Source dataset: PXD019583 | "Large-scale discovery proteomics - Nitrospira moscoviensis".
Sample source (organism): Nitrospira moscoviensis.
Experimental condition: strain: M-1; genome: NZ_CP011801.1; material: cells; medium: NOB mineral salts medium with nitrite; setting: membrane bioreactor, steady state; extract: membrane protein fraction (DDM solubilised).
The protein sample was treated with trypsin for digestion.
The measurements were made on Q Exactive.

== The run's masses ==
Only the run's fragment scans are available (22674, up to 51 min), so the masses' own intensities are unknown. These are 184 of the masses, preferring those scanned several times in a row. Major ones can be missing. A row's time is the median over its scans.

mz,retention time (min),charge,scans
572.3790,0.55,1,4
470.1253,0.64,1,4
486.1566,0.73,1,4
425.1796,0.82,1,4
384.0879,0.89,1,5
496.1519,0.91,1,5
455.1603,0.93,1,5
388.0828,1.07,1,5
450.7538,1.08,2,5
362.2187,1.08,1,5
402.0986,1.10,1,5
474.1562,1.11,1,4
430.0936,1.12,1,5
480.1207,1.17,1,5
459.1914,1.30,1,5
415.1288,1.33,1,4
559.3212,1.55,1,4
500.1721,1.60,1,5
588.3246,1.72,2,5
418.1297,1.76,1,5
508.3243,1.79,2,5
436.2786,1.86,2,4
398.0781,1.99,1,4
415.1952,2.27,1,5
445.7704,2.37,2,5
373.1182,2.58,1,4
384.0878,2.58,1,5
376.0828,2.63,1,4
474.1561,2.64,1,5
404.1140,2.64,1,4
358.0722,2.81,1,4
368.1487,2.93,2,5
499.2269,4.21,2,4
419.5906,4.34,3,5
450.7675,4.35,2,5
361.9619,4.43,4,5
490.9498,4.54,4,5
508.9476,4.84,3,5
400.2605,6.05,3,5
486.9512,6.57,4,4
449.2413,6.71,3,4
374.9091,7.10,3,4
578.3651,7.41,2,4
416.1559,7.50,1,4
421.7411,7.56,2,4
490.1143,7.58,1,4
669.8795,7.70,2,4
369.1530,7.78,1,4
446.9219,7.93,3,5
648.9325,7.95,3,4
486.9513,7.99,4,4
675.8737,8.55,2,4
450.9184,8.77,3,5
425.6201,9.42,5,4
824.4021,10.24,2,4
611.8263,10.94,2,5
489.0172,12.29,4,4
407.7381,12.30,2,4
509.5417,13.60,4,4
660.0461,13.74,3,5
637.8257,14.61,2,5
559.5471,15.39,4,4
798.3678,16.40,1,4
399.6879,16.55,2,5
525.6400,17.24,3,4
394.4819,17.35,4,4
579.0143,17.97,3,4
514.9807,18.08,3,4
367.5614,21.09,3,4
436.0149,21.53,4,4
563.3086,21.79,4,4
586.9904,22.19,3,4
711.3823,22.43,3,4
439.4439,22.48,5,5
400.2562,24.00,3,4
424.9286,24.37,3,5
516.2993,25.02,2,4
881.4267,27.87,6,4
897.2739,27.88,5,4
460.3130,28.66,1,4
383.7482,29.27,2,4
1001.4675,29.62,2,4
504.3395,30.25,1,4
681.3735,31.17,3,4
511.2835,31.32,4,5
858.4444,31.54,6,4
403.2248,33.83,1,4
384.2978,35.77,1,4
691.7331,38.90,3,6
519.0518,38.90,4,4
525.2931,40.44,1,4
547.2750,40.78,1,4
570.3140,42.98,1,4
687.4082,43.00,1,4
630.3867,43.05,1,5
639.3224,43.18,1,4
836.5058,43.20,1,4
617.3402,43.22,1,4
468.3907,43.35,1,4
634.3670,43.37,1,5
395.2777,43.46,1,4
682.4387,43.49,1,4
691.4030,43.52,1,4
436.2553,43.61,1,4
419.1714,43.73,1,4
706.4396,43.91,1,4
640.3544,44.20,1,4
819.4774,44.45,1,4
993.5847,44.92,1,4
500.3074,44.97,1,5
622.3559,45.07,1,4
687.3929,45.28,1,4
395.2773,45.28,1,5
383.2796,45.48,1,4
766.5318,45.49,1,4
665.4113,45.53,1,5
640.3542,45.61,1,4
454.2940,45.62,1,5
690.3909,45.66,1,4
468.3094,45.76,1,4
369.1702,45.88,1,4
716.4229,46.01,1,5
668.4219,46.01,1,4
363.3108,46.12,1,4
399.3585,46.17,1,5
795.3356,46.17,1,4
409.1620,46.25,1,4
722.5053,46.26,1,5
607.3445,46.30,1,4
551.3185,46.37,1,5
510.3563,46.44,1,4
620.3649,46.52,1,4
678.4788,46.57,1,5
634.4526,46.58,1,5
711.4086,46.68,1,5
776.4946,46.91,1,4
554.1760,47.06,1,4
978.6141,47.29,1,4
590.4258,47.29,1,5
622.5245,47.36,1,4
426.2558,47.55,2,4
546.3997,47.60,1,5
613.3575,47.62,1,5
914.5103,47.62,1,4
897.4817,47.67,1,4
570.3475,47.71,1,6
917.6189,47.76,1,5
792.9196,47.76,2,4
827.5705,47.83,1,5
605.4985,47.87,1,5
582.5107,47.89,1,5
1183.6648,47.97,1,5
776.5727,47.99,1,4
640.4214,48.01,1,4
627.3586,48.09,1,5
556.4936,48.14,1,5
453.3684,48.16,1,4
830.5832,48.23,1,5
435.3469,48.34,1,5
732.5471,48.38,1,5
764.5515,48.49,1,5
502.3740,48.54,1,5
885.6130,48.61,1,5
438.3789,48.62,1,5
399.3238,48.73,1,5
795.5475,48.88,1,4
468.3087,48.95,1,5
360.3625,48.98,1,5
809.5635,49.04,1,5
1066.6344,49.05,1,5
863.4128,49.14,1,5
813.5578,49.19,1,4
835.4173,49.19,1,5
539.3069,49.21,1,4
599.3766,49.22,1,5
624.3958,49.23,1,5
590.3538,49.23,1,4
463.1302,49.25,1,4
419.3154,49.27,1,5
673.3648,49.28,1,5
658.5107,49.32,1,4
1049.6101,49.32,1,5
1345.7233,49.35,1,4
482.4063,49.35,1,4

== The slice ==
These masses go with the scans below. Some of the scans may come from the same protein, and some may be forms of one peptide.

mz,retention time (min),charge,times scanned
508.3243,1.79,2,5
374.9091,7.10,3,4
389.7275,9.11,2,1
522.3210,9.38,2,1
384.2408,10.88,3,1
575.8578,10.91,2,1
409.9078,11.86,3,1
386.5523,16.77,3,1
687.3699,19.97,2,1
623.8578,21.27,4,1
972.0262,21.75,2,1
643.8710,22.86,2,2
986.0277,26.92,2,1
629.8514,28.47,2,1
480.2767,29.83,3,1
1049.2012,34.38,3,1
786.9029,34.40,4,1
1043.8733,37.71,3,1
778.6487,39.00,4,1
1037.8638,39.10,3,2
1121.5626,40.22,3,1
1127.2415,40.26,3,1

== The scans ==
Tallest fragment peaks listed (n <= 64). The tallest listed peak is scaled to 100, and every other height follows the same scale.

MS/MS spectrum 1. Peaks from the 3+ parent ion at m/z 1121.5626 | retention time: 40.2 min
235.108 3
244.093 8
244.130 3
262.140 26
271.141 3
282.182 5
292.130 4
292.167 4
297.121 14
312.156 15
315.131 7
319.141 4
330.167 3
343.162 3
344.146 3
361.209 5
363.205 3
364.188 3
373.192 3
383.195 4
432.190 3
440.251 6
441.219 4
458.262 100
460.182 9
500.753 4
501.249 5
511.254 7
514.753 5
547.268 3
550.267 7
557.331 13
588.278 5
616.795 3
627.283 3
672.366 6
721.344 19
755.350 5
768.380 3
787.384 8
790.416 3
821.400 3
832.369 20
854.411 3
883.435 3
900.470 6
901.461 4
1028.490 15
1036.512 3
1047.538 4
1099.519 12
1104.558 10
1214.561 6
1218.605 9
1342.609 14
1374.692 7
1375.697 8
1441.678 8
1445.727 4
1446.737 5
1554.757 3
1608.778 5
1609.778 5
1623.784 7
First choice: [-17.0265]-QGQYKPM[+15.9949]PVADQVLSIYAGVNGFLDDVPVDK [0.99]
Explained peaks:
262.140 y2
361.209 y3
458.262 y4
557.331 y5
787.384 y7
900.470 y8
1047.538 y9
1104.558 y10
1218.605 y11
1374.692 y13
1445.727 y14
1608.778 y15
297.121 b3
460.182 b4
588.278 b5
832.369 b7
1028.490 b9
514.753 b9^2
1099.519 b10
550.267 b10^2
1214.561 b11
1342.609 b12
1441.678 b13
721.344 b13^2
1554.757 b14
821.400 b15^2
244.130 y2-18
440.251 y4-18
883.435 y8-17
1623.784 b15-18
432.190 a4
235.108 internal YA
244.093 internal DQ
271.141 internal GVN
292.130 internal QY
292.167 internal YK
312.156 internal DVP
315.131 internal ADQ
319.141 internal NGF
343.162 internal DQV
344.146 internal LDD
364.188 internal SIY
373.192 internal KPM[+15.9949]
383.195 internal PVAD
441.219 internal PM[+15.9949]PV
511.254 internal PVADQ
627.283 internal PM[+15.9949]PVAD
1375.697 y13+i
1446.737 y14+i
1609.778 y15+i

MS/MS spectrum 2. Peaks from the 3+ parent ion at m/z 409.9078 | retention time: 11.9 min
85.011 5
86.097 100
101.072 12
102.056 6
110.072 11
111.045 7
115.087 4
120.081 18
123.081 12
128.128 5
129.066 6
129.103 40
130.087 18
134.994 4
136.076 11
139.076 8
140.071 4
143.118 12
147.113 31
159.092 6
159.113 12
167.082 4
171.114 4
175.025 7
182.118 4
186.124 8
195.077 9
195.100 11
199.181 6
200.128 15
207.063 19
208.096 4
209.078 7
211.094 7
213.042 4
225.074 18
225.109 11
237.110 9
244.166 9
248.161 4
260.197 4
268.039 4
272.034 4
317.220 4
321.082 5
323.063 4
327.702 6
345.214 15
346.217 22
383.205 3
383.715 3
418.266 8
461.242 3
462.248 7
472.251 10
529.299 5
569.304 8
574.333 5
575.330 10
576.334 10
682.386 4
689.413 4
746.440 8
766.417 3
First choice: SVREPLQTGIK [0.99]
Explained peaks:
147.113 y1
260.197 y2
317.220 y3
159.113 y3^2
418.266 y4
472.251 b4
569.304 b5
682.386 b6
129.103 y1-18
130.087 y1-17
529.299 y5-17
383.205 internal REP
86.097 imm. L/I
101.072 imm. Q
102.056 imm. E

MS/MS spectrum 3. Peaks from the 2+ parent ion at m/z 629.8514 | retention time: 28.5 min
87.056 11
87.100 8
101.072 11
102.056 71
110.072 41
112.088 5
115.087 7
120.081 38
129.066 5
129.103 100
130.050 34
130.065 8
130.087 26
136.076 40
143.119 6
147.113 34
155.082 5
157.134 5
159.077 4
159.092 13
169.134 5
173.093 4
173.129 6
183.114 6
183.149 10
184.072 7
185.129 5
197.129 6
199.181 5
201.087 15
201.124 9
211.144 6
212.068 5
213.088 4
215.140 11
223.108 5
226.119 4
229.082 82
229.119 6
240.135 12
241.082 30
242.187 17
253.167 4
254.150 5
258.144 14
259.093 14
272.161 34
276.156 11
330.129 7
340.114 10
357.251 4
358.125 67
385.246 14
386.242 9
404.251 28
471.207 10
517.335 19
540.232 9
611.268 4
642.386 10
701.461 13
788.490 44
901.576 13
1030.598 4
First choice: [+27.9949]-AEEISAIIKEK [0.80]; alternatively something unlisted [0.20]
Explained peaks:
147.113 y1
276.156 y2
404.251 y3
517.335 y4
701.461 y6
788.490 y7
901.576 y8
229.082 b2
358.125 b3
471.207 b4
129.103 y1-18
130.087 y1-17
258.144 y2-18
386.242 y3-18
340.114 b3-18
540.232 b5-18
611.268 b6-18
201.087 a2
330.129 a3
254.150 internal ISA-18
272.161 internal ISA
385.246 internal ISAI
102.056 imm. E

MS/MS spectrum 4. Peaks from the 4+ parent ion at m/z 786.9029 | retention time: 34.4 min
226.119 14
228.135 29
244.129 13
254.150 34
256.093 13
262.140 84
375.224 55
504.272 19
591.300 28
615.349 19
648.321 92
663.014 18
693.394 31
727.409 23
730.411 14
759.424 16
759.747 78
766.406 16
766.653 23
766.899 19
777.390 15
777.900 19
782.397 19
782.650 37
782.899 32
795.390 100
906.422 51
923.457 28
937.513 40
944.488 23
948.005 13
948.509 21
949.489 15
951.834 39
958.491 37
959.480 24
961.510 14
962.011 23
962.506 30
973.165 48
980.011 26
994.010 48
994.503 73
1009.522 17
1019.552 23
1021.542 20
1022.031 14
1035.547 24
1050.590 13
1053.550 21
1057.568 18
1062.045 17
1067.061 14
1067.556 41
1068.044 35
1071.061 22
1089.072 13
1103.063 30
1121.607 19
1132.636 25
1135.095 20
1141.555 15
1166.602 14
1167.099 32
First choice: QVAGTLRLDLAQYREM[+15.9949]AAFAQFGSELDK [0.90]
Explained peaks:
262.140 y2
375.224 y3
504.272 y4
591.300 y5
648.321 y6
795.390 y7
923.457 y8
1141.555 y10
973.165 y26^3
228.135 b2
244.129 y2-18
906.422 y8-17
937.513 b9-17
1050.590 b10-17
958.491 b17-17^2
994.010 b18-17^2
1067.061 b19-18^2
1103.063 b20-17^2
1166.602 b21-18^2
1167.099 b21-17^2
782.397 p-18^4
782.650 p-17^4
782.899 p-17^4+i
994.503 b18-17^2+i

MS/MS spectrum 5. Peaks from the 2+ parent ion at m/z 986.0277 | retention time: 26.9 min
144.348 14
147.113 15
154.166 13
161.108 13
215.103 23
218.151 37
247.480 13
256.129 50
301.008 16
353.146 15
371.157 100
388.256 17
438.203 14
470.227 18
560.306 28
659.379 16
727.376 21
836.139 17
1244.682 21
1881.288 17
First choice: [+27.9949]-QVDVKETGSVIQVGDGIAK [0.90]
Explained peaks:
147.113 y1
218.151 y2
388.256 y4
560.306 y6
659.379 y7
1244.682 y13
256.129 b2
371.157 b3
470.227 b4
727.376 b6
353.146 b3-18
215.103 internal VD

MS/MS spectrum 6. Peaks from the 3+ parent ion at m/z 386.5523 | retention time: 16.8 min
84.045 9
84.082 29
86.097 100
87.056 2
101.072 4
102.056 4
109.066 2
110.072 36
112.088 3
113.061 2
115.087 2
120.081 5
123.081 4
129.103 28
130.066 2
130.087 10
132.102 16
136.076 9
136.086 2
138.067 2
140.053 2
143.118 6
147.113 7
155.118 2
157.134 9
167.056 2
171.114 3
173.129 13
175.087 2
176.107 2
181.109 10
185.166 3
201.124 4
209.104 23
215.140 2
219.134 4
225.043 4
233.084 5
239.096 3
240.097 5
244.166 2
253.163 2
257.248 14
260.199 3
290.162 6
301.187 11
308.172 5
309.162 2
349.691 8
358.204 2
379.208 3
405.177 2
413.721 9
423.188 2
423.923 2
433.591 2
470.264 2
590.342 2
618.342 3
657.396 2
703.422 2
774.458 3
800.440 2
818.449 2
First choice: HAVAYRQLSL [0.99]
Explained peaks:
132.102 y1
219.134 y2
209.104 b2
308.172 b3
379.208 b4
349.691 b6^2
413.721 b7^2
470.264 b8^2
201.124 y2-18
290.162 b3-18
181.109 a2
143.118 internal AV-28
171.114 internal AV
84.045 imm. Q-17
86.097 imm. L/I
101.072 imm. Q
110.072 imm. H
112.088 imm. R-17
136.076 imm. Y

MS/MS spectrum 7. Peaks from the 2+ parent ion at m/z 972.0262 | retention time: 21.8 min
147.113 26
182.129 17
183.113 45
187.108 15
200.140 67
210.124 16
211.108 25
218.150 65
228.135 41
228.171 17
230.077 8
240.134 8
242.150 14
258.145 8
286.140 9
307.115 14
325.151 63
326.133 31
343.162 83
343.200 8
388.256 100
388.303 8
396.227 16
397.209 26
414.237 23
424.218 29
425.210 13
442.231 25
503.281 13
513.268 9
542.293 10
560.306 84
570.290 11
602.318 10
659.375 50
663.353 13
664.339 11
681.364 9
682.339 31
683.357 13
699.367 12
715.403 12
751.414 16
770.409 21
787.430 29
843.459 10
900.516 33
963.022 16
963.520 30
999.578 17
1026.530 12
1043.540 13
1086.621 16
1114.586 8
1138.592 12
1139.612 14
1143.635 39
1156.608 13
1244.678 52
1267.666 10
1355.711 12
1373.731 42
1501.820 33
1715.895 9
Compared with scan 5, this peptide measures about 28.00 Da lighter. Recurring here: scan 5's y1, y2, y4, y6, y7 and y13. Shifted by that mass: scan 5's b3 to 343.162, b4 to 442.231, b6 to 699.367.
First choice: QVDVKETGSVIQVGDGIAK [0.99]
Explained peaks:
147.113 y1
218.150 y2
388.256 y4
503.281 y5
560.306 y6
659.375 y7
787.430 y8
900.516 y9
999.578 y10
1086.621 y11
1143.635 y12
1244.678 y13
1373.731 y14
1501.820 y15
751.414 y15^2
1715.895 y17
228.135 b2
343.162 b3
442.231 b4
699.367 b6
1043.540 b10
1156.608 b11
542.293 y6-18
770.409 y8-17
1355.711 y14-18
210.124 b2-18
211.108 b2-17
325.151 b3-18
326.133 b3-17
424.218 b4-18
425.210 b4-17
681.364 b6-18
682.339 b6-17
513.268 b10-18^2
1139.612 b11-17
1267.666 b12-17
200.140 a2
414.237 a4
963.022 p-18^2
963.520 p-17^2
187.108 internal SV
228.171 internal VK
230.077 internal GDG
240.134 internal KE-18
242.150 internal IQ
258.145 internal KE
286.140 internal DGI
343.200 internal DVK

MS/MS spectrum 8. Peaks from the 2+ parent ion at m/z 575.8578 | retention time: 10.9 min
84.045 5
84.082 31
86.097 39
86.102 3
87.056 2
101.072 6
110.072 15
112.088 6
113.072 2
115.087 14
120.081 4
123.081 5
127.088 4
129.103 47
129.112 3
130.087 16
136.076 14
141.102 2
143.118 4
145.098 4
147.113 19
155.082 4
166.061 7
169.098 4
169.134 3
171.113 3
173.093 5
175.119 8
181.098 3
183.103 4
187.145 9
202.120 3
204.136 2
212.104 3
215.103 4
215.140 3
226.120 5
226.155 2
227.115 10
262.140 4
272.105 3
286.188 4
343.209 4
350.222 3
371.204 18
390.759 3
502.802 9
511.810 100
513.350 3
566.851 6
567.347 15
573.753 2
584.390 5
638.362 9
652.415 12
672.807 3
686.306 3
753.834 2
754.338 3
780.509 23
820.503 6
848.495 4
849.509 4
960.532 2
First choice: [+27.9949]-VSRPVAPIRK [0.85]; alternatively VS[+27.9949]RPVAPIRK [0.05]
Localization is not certain.
Explained peaks, assuming the first:
147.113 y1
513.350 y4
584.390 y5
780.509 y7
390.759 y7^2
215.103 b2
371.204 b3
638.362 b6
848.495 b8
502.802 b9^2
129.103 y1-18
130.087 y1-17
286.188 y2-17
343.209 a3
820.503 a8
566.851 p-18^2
567.347 p-17^2
84.082 imm. K-17
86.097 imm. L/I
112.088 imm. R-17
129.112 imm. R

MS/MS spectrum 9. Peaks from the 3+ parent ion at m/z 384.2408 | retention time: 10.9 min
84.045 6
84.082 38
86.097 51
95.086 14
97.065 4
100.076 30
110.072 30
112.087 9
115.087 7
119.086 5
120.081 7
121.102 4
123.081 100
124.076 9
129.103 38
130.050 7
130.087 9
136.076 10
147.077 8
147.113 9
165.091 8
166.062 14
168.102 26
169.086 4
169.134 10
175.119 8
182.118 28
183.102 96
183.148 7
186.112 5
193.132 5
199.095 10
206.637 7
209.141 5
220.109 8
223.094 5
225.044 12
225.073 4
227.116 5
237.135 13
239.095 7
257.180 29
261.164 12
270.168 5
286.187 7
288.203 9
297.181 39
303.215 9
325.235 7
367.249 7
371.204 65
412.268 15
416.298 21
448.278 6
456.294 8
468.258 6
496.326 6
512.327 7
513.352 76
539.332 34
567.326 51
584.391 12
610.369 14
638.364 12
Same neutral mass as scan 8, at another charge and at about the same time. The peaks in common include that scan's b3, b6, y1, y4 and y5.
First choice: [+27.9949]-VSRPVAPIRK [0.80]; alternatively something unlisted [0.20]
Explained peaks:
147.113 y1
303.215 y2
416.298 y3
513.352 y4
257.180 y4^2
584.391 y5
512.327 y9^2
371.204 b3
468.258 b4
567.326 b5
638.364 b6
129.103 y1-18
130.087 y1-17
286.187 y2-17
496.326 y4-17
100.076 a1
539.332 a5
610.369 a6
367.249 internal PIR
84.082 imm. K-17
86.097 imm. L/I
112.087 imm. R-17

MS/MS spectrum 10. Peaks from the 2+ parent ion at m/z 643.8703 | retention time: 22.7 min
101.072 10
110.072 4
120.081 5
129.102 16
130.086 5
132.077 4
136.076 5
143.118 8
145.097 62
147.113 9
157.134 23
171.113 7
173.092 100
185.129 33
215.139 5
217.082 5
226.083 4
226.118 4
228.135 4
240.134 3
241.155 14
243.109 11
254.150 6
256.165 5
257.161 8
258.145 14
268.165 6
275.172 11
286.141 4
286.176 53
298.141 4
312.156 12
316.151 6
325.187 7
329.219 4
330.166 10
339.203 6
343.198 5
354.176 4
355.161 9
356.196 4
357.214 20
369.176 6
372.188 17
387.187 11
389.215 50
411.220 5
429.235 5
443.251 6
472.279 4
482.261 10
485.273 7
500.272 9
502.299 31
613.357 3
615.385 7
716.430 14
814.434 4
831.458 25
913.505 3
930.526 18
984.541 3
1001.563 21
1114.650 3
First choice: TAIAVDTIINQK [0.99]
Explained peaks:
147.113 y1
275.172 y2
389.215 y3
502.299 y4
615.385 y5
716.430 y6
831.458 y7
930.526 y8
1001.563 y9
1114.650 y10
173.092 b2
286.176 b3
357.214 b4
129.102 y1-18
130.086 y1-17
257.161 y2-18
258.145 y2-17
372.188 y3-17
485.273 y4-17
814.434 y7-17
913.505 y8-17
984.541 y9-17
268.165 b3-18
339.203 b4-18
145.097 a2
329.219 a4
143.118 internal AV-28
157.134 internal AI-28
171.113 internal AV
185.129 internal AI
215.139 internal TI
217.082 internal DT
228.135 internal IN
243.109 internal NQ
256.165 internal AIA
286.141 internal AVD
298.141 internal VDT-18
312.156 internal DTI-18
316.151 internal VDT
330.166 internal DTI
356.196 internal INQ
387.187 internal AVDT
429.235 internal VDTI
443.251 internal DTII
101.072 imm. Q

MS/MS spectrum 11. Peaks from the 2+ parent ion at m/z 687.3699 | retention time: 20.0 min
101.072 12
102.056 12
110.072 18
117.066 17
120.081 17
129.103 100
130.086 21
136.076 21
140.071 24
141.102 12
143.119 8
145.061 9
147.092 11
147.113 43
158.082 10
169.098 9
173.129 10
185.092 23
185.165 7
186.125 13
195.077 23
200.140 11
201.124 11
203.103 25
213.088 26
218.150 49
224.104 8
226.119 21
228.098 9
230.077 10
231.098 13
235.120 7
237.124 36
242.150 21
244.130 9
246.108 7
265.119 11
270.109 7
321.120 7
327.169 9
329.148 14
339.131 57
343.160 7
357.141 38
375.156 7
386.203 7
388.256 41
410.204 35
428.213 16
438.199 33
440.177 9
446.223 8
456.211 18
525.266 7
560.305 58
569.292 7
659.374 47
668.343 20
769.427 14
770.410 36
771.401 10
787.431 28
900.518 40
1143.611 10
Relative to scan 7, the neutral mass is about 569.31 Da lighter. Shared peaks include that scan's y1, y2, y4, y6, y7, y8 and y9.
First choice: ETGSVIQVGDGIAK [0.99]
Explained peaks:
147.113 y1
218.150 y2
388.256 y4
560.305 y6
659.374 y7
787.431 y8
900.518 y9
231.098 b2
375.156 b4
129.103 y1-18
130.086 y1-17
200.140 y2-18
201.124 y2-17
769.427 y8-18
770.410 y8-17
213.088 b2-18
270.109 b3-18
357.141 b4-18
456.211 b5-18
569.292 b6-18
102.056 a1
203.103 a2
117.066 internal GS-28
145.061 internal GS
226.119 internal GSV-18
228.098 internal TGS-18
230.077 internal GDG
242.150 internal IQ
244.130 internal GSV
246.108 internal TGS
329.148 internal VGDG
343.160 internal GDGI
101.072 imm. Q

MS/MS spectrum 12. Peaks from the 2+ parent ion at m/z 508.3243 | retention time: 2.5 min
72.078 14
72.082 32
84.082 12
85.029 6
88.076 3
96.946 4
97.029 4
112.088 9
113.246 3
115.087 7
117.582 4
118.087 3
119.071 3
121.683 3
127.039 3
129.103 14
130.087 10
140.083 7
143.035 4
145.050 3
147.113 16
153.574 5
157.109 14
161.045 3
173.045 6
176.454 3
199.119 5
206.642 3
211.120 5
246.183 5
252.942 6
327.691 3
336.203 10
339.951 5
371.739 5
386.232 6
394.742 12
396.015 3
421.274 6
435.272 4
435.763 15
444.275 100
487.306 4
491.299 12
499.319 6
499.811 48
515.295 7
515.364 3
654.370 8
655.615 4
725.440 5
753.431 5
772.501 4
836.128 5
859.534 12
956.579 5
First choice: RSTVARVVK [0.99]
Explained peaks:
147.113 y1
246.183 y2
772.501 y7
859.534 y8
515.295 b5
336.203 b6^2
435.272 b8^2
129.103 y1-18
130.087 y1-17
421.274 y8-18^2
654.370 b6-17
327.691 b6-17^2
753.431 b7-17
499.319 p-18^2
499.811 p-17^2
72.082 imm. V
84.082 imm. K-17
112.088 imm. R-17

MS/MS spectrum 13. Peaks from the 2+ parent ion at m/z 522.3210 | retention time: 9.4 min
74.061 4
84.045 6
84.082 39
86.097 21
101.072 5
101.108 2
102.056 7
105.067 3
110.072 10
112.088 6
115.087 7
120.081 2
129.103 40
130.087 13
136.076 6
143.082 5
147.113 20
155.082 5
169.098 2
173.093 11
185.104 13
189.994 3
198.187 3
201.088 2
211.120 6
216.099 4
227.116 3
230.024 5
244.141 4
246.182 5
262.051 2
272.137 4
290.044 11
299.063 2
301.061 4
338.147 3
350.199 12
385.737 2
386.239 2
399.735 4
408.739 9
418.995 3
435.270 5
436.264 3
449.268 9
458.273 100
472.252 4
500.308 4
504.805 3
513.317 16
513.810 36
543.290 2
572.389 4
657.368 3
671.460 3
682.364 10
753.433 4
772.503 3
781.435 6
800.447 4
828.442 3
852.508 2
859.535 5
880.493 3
Compared with scan 12, this peptide measures about 27.99 Da heavier. Recurring here: that scan's y1, y2, y7 and y8. Shifted by that mass, divided by the ion's charge: that scan's b5 to 543.290, b6^2 to 350.199, b8^2 to 449.268.
First choice: [+27.9949]-RSTVARVVK [0.85]; alternatively something unlisted [0.15]
Explained peaks:
147.113 y1
246.182 y2
572.389 y5
671.460 y6
772.503 y7
859.535 y8
185.104 b1
272.137 b2
472.252 b4
543.290 b5
350.199 b6^2
399.735 b7^2
449.268 b8^2
129.103 y1-18
130.087 y1-17
682.364 b6-17
781.435 b7-17
244.141 a2
513.317 p-18^2
513.810 p-17^2
74.061 imm. T
84.082 imm. K-17
101.108 imm. K
112.088 imm. R-17

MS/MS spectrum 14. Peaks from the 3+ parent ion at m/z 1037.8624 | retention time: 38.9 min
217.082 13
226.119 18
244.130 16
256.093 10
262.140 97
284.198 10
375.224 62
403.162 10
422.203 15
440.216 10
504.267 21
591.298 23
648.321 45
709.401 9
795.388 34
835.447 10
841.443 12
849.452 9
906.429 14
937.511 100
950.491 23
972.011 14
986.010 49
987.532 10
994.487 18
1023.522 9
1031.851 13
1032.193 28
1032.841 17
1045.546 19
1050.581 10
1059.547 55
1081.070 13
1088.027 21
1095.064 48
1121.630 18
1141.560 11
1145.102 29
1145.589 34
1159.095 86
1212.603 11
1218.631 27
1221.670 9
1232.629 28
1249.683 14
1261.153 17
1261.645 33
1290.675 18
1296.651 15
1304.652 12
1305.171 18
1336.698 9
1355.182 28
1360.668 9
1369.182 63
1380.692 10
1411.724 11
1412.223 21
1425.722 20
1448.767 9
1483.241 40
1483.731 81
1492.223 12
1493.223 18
Relative to scan 4, this peptide measures about 33.02 Da lighter. Shared peaks include scan 4's y2, y3, y4, y5, y6, y7 and y10.
First choice: [-17.0265]-QVAGTLRLDLAQYREMAAFAQFGSELDK [0.99]
Explained peaks:
262.140 y2
375.224 y3
504.267 y4
591.298 y5
648.321 y6
795.388 y7
994.487 y9
1141.560 y10
1212.603 y11
1088.027 y19^2
1336.698 y23^2
440.216 b5
709.401 b7
937.511 b9
1121.630 b11
1249.683 b12
849.452 b15^2
950.491 b17^2
986.010 b18^2
1059.547 b19^2
1095.064 b20^2
1159.095 b21^2
1232.629 b22^2
1261.153 b23^2
1304.652 b24^2
1369.182 b25^2
1425.722 b26^2
1483.241 b27^2
244.130 y2-18
906.429 y8-17
422.203 b5-18
1360.668 b25-17^2
1031.851 p-18^3
1032.193 p-17^3
217.082 internal SE
1261.645 b23^2+i
1483.731 b27^2+i

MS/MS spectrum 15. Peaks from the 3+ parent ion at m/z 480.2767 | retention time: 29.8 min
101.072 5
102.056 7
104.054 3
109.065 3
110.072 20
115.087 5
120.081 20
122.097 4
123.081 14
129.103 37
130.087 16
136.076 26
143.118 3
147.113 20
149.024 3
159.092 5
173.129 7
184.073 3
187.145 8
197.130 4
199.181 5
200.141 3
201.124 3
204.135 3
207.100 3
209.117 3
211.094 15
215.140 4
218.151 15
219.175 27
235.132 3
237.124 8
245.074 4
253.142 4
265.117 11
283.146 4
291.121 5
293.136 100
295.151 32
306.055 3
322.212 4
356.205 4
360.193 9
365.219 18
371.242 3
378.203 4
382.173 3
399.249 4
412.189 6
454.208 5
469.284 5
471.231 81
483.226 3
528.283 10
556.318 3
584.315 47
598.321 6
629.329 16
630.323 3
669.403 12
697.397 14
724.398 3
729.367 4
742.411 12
First choice: RAGADLILTYFAK [0.99]
Explained peaks:
147.113 y1
218.151 y2
365.219 y3
528.283 y4
629.329 y5
742.411 y6
356.205 b4
471.231 b5
584.315 b6
697.397 b7
129.103 y1-18
130.087 y1-17
200.141 y2-18
201.124 y2-17
724.398 y6-18
454.208 b5-17
556.318 a6
669.403 a7
187.145 internal LT-28
197.130 internal LT-18
215.140 internal LT
237.124 internal TY-28
265.117 internal TY
360.193 internal LTY-18
378.203 internal LTY
382.173 internal YFA
412.189 internal TYF
483.226 internal TYFA
120.081 imm. F
136.076 imm. Y

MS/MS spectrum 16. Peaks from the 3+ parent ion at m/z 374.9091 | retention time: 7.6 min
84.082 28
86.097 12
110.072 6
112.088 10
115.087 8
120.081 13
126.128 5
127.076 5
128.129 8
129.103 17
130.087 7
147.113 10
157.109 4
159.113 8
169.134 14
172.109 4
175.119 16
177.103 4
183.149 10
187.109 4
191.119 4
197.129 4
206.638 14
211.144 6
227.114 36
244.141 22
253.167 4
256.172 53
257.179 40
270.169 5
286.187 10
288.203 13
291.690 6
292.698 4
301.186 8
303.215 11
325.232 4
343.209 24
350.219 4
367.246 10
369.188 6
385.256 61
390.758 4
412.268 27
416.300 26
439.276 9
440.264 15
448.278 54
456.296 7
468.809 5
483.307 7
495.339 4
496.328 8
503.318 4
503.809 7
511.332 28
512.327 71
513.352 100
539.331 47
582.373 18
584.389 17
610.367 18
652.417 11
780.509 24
Relative to scan 8, the neutral mass is about 28.00 Da lighter. Recurring here: that scan's y1, y4, y5, y7 and y7^2. Shifted by that mass: scan 8's b2 to 187.109, b3 to 343.209, b6 to 610.367.
First choice: VSRPVAPIRK [0.99]
Explained peaks:
147.113 y1
303.215 y2
416.300 y3
513.352 y4
257.179 y4^2
584.389 y5
292.698 y5^2
780.509 y7
390.758 y7^2
468.809 y8^2
512.327 y9^2
187.109 b2
343.209 b3
172.109 b3^2
440.264 b4
539.331 b5
270.169 b5^2
610.367 b6
129.103 y1-18
130.087 y1-17
286.187 y2-17
495.339 y4-18
496.328 y4-17
503.318 y9-18^2
503.809 y9-17^2
159.113 a2
412.268 a4
582.373 a6
169.134 internal PV-28
183.149 internal PI-28
197.129 internal PV
211.144 internal PI
244.141 internal SR
367.246 internal PIR
84.082 imm. K-17
86.097 imm. L/I
112.088 imm. R-17

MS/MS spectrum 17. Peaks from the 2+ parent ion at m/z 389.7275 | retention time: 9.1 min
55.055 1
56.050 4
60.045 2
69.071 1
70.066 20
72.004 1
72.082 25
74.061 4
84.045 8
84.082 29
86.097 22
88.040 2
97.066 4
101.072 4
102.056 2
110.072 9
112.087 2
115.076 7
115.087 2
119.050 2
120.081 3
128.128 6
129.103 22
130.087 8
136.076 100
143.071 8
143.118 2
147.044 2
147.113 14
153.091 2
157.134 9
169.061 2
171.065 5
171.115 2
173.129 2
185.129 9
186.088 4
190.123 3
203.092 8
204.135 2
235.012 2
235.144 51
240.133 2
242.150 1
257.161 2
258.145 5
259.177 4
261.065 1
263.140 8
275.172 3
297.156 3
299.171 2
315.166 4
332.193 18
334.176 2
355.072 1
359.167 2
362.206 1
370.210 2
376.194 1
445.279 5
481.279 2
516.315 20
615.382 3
First choice: YVAIGQK [0.99]
Explained peaks:
147.113 y1
275.172 y2
332.193 y3
445.279 y4
516.315 y5
615.382 y6
263.140 b2
334.176 b3
129.103 y1-18
130.087 y1-17
257.161 y2-18
258.145 y2-17
315.166 y3-17
235.144 a2
143.118 internal VA-28
157.134 internal AI-28
171.115 internal VA
185.129 internal AI
186.088 internal GQ
242.150 internal AIG
299.171 internal IGQ
370.210 internal AIGQ
72.082 imm. V
84.045 imm. Q-17
84.082 imm. K-17
86.097 imm. L/I
101.072 imm. Q
136.076 imm. Y

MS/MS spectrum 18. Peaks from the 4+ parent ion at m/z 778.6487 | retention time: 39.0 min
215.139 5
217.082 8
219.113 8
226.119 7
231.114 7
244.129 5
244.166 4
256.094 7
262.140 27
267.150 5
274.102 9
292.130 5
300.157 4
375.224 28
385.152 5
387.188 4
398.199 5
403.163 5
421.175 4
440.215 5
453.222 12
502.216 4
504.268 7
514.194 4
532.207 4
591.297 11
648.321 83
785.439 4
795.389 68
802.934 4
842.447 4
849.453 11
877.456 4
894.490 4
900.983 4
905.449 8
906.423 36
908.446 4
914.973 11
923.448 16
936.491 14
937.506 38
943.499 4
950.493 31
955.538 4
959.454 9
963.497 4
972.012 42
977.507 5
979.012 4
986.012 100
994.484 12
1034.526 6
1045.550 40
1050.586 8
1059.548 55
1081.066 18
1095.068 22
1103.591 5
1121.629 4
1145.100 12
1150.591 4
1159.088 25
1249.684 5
The same neutral mass as scan 14, in a different charge state and at about the same time. Recurring here: scan 14's b21^2, y2, y3, y4, y5, y6, y7 and y9.
First choice: [-17.0265]-QVAGTLRLDLAQYREMAAFAQFGSELDK [0.99]
Explained peaks:
262.140 y2
375.224 y3
504.268 y4
591.297 y5
648.321 y6
795.389 y7
398.199 y7^2
923.448 y8
994.484 y9
440.215 b5
937.506 b9
1050.586 b10
1121.629 b11
1249.684 b12
849.453 b15^2
914.973 b16^2
950.493 b17^2
986.012 b18^2
1059.548 b19^2
1095.068 b20^2
1159.088 b21^2
244.129 y2-18
906.423 y8-17
453.222 y8-18^2
977.507 b18-17^2
1150.591 b21-17^2
215.139 internal TL
217.082 internal SE
219.113 internal AF
256.094 internal GSE-18
274.102 internal GSE
292.130 internal QY
300.157 internal DLA
387.188 internal GSEL
403.163 internal EMAA
421.175 internal FGSE

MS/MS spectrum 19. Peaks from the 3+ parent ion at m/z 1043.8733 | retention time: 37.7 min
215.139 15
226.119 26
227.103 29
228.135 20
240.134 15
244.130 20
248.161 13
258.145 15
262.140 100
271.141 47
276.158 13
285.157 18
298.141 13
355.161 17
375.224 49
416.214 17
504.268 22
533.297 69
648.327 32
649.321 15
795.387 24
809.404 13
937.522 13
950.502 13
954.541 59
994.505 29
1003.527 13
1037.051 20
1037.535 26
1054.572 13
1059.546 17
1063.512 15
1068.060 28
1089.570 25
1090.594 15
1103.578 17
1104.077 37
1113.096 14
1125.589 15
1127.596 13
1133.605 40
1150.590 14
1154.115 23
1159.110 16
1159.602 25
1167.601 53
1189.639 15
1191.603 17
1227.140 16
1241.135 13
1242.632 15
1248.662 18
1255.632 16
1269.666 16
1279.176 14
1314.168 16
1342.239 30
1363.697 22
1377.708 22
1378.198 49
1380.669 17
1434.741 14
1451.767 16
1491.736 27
First choice: QVAGTLRLDLAQYREMAAFAQFGSELDK picked at isotope +1 [0.90]
Explained peaks:
262.140 y2
375.224 y3
504.268 y4
648.327 y6
795.387 y7
228.135 b2
954.541 b9
994.505 b18^2
1068.060 b19^2
1103.578 b20^2
1167.601 b21^2
1241.135 b22^2
1269.666 b23^2
1377.708 b25^2
1491.736 b27^2
244.130 y2-18
1378.198 y24-18^2
937.522 b9-17
950.502 b17-17^2
1059.546 b19-17^2
1159.110 b21-17^2
1037.535 p-18^3
215.139 internal TL
1104.077 b20^2+i
1159.602 b21-17^2+i

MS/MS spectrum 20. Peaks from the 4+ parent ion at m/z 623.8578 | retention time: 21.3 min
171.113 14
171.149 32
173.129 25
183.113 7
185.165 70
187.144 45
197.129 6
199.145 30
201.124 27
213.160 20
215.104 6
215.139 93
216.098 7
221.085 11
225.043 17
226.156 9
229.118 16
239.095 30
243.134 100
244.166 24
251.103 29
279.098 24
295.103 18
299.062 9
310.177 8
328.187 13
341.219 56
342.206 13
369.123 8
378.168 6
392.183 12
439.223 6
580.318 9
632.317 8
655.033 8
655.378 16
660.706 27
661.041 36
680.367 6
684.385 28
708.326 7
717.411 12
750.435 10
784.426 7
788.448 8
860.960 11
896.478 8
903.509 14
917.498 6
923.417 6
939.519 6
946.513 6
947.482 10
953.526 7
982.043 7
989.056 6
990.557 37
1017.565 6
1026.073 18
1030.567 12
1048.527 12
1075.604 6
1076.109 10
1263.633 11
First choice: IEVVAPGVNTRQSVREPLQTGIK picked at isotope +1 [0.45]; alternatively something unlisted [0.55]
Explained peaks:
990.557 y18^2
660.706 y18^3
1026.073 y19^2
684.385 y19^3
1075.604 y20^2
717.411 y20^3
750.435 y21^3
243.134 b2
342.206 b3
201.124 y4-17^2
982.043 y18-17^2
1017.565 y19-17^2
215.139 a2
310.177 internal EVV-18
328.187 internal EVV
661.041 y18^3+i
1076.109 y20^2+i

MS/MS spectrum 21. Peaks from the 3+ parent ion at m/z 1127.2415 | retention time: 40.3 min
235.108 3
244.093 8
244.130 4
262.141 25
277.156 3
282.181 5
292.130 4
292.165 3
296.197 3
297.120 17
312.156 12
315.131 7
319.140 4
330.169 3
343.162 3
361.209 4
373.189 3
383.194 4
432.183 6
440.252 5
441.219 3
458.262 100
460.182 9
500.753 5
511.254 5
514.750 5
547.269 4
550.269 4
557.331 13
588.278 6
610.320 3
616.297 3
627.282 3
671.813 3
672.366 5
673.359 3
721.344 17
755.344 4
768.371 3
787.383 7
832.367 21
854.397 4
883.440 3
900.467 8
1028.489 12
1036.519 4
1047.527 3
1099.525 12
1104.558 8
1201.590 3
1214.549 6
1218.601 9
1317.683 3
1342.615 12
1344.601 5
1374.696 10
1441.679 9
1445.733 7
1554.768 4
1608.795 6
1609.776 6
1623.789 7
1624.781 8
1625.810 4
Compared with scan 1, this peptide measures about 17.04 Da heavier. Recurring here: scan 1's y7, y8, y9, y10, y11, y13, y14 and y15.
First choice: QGQYKPM[+15.9949]PVADQVLSIYAGVNGFLDDVPVDK [0.99]
Explained peaks:
262.141 y2
361.209 y3
458.262 y4
557.331 y5
672.366 y6
787.383 y7
900.467 y8
1047.527 y9
1104.558 y10
1218.601 y11
1317.683 y12
1374.696 y13
1445.733 y14
1608.795 y15
616.297 b11^2
244.130 y2-18
440.252 y4-18
883.440 y8-17
1201.590 y11-17
297.120 b3-17
460.182 b4-17
588.278 b5-17
832.367 b7-17
1028.489 b9-17
514.750 b9-17^2
1099.525 b10-17
550.269 b10-17^2
1214.549 b11-17
1342.615 b12-17
671.813 b12-17^2
1441.679 b13-17
721.344 b13-17^2
1554.768 b14-17
235.108 internal YA
244.093 internal DQ
277.156 internal IY
292.130 internal QY
292.165 internal YK
296.197 internal VPV
312.156 internal DVP
315.131 internal ADQ
319.140 internal NGF
343.162 internal DQV
373.189 internal KPM[+15.9949]
383.194 internal PVAD
441.219 internal PM[+15.9949]PV
511.254 internal PVADQ
610.320 internal PVADQV
627.282 internal PM[+15.9949]PVAD

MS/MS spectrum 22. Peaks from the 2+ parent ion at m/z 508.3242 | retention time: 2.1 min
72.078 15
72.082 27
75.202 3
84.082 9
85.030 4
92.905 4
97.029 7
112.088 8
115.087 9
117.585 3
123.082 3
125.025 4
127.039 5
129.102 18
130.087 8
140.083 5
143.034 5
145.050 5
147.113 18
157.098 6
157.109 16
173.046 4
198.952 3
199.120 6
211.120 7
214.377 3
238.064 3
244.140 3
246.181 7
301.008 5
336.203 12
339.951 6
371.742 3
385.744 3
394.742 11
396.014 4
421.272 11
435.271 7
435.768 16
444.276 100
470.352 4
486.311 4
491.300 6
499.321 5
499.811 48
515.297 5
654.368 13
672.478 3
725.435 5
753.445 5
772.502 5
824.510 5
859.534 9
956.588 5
The same precursor as scan 12 and at about the same time. Shared peaks include scan 12's b5, b6^2, b8^2, y1, y2, y7 and y8.
First choice: RSTVARVVK [0.99]
Explained peaks:
147.113 y1
246.181 y2
772.502 y7
859.534 y8
244.140 b2
515.297 b5
336.203 b6^2
435.271 b8^2
129.102 y1-18
130.087 y1-17
421.272 y8-18^2
654.368 b6-17
753.445 b7-17
499.321 p-18^2
499.811 p-17^2
72.082 imm. V
84.082 imm. K-17
112.088 imm. R-17

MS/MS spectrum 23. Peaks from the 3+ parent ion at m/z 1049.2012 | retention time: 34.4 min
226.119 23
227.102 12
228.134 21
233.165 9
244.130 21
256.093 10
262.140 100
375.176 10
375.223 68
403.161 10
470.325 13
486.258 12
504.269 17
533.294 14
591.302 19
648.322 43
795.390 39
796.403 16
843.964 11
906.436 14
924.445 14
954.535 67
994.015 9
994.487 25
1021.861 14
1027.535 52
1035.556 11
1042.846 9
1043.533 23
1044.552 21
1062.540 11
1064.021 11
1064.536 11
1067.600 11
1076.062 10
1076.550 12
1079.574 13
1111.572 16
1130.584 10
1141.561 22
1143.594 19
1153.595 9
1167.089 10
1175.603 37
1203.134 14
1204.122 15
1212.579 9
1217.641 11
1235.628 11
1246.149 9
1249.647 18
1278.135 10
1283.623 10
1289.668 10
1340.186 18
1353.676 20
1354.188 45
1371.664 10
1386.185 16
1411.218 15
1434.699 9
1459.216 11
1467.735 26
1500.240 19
First choice: QVAGTLRLDLAQYREM[+15.9949]AAFAQFGSELDK picked at isotope +1 [0.98]
Explained peaks:
262.140 y2
375.223 y3
504.269 y4
591.302 y5
648.322 y6
795.390 y7
994.487 y9
1141.561 y10
1212.579 y11
1283.623 y12
1459.216 y26^2
228.134 b2
954.535 b9
1076.062 b19^2
1111.572 b20^2
1175.603 b21^2
244.130 y2-18
486.258 y4-18
906.436 y8-17
1386.185 y24-18^2
1500.240 y27-17^2
994.015 b18-17^2
1167.089 b21-17^2
1027.535 p-64^3
1042.846 p-18^3

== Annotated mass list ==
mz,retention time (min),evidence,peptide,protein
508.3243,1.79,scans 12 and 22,RSTVARVVK,atpA
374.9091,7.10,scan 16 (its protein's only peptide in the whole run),VSRPVAPIRK,Uncharacterized protein (A0A0K2GA63) (rests on one peptide)
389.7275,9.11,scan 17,YVAIGQK,atpA
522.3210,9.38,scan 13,[+27.9949]-RSTVARVVK,atpA
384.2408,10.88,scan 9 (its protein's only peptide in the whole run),[+27.9949]-VSRPVAPIRK (uncertain),"Uncharacterized protein (A0A0K2GA63), if the peptide is right (rests on one peptide)"
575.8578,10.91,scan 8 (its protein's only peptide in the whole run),[+27.9949]-VSRPVAPIRK (site uncertain),Uncharacterized protein (A0A0K2GA63) (rests on one peptide)
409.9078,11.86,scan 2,SVREPLQTGIK,atpA
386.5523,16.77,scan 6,HAVAYRQLSL,atpA
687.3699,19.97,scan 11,ETGSVIQVGDGIAK,atpA
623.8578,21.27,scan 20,IEVVAPGVNTRQSVREPLQTGIK picked at isotope +1 (only a guess),"atpA, if the peptide is right"
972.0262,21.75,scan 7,QVDVKETGSVIQVGDGIAK,atpA
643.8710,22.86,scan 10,TAIAVDTIINQK,atpA
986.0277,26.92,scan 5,[+27.9949]-QVDVKETGSVIQVGDGIAK,atpA
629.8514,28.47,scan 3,[+27.9949]-AEEISAIIKEK (uncertain),"atpA, if the peptide is right"
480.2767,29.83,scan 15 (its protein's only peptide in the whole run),RAGADLILTYFAK,hemB (rests on one peptide)
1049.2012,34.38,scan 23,QVAGTLRLDLAQYREM[+15.9949]AAFAQFGSELDK picked at isotope +1,atpA
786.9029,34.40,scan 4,QVAGTLRLDLAQYREM[+15.9949]AAFAQFGSELDK,atpA
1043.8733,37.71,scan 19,QVAGTLRLDLAQYREMAAFAQFGSELDK picked at isotope +1,atpA
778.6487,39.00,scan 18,[-17.0265]-QVAGTLRLDLAQYREMAAFAQFGSELDK,atpA
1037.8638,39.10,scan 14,[-17.0265]-QVAGTLRLDLAQYREMAAFAQFGSELDK,atpA
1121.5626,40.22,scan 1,[-17.0265]-QGQYKPM[+15.9949]PVADQVLSIYAGVNGFLDDVPVDK,atpA
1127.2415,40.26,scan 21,QGQYKPM[+15.9949]PVADQVLSIYAGVNGFLDDVPVDK,atpA

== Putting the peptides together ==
- Scans 1, 2, 4, 5, 6, 7, 10, 11, 12, 13, 14, 17, 18, 19, 21, 22 and 23: 9 peptides of ATP synthase subunit alpha (atpA, A0A0K2G725). These scans cover residues 22-40, 141-151, 176-187, 195-210, 266-275, 377-404 and 422-452 of its 505 residues. Scans 3 and 20 may belong here too.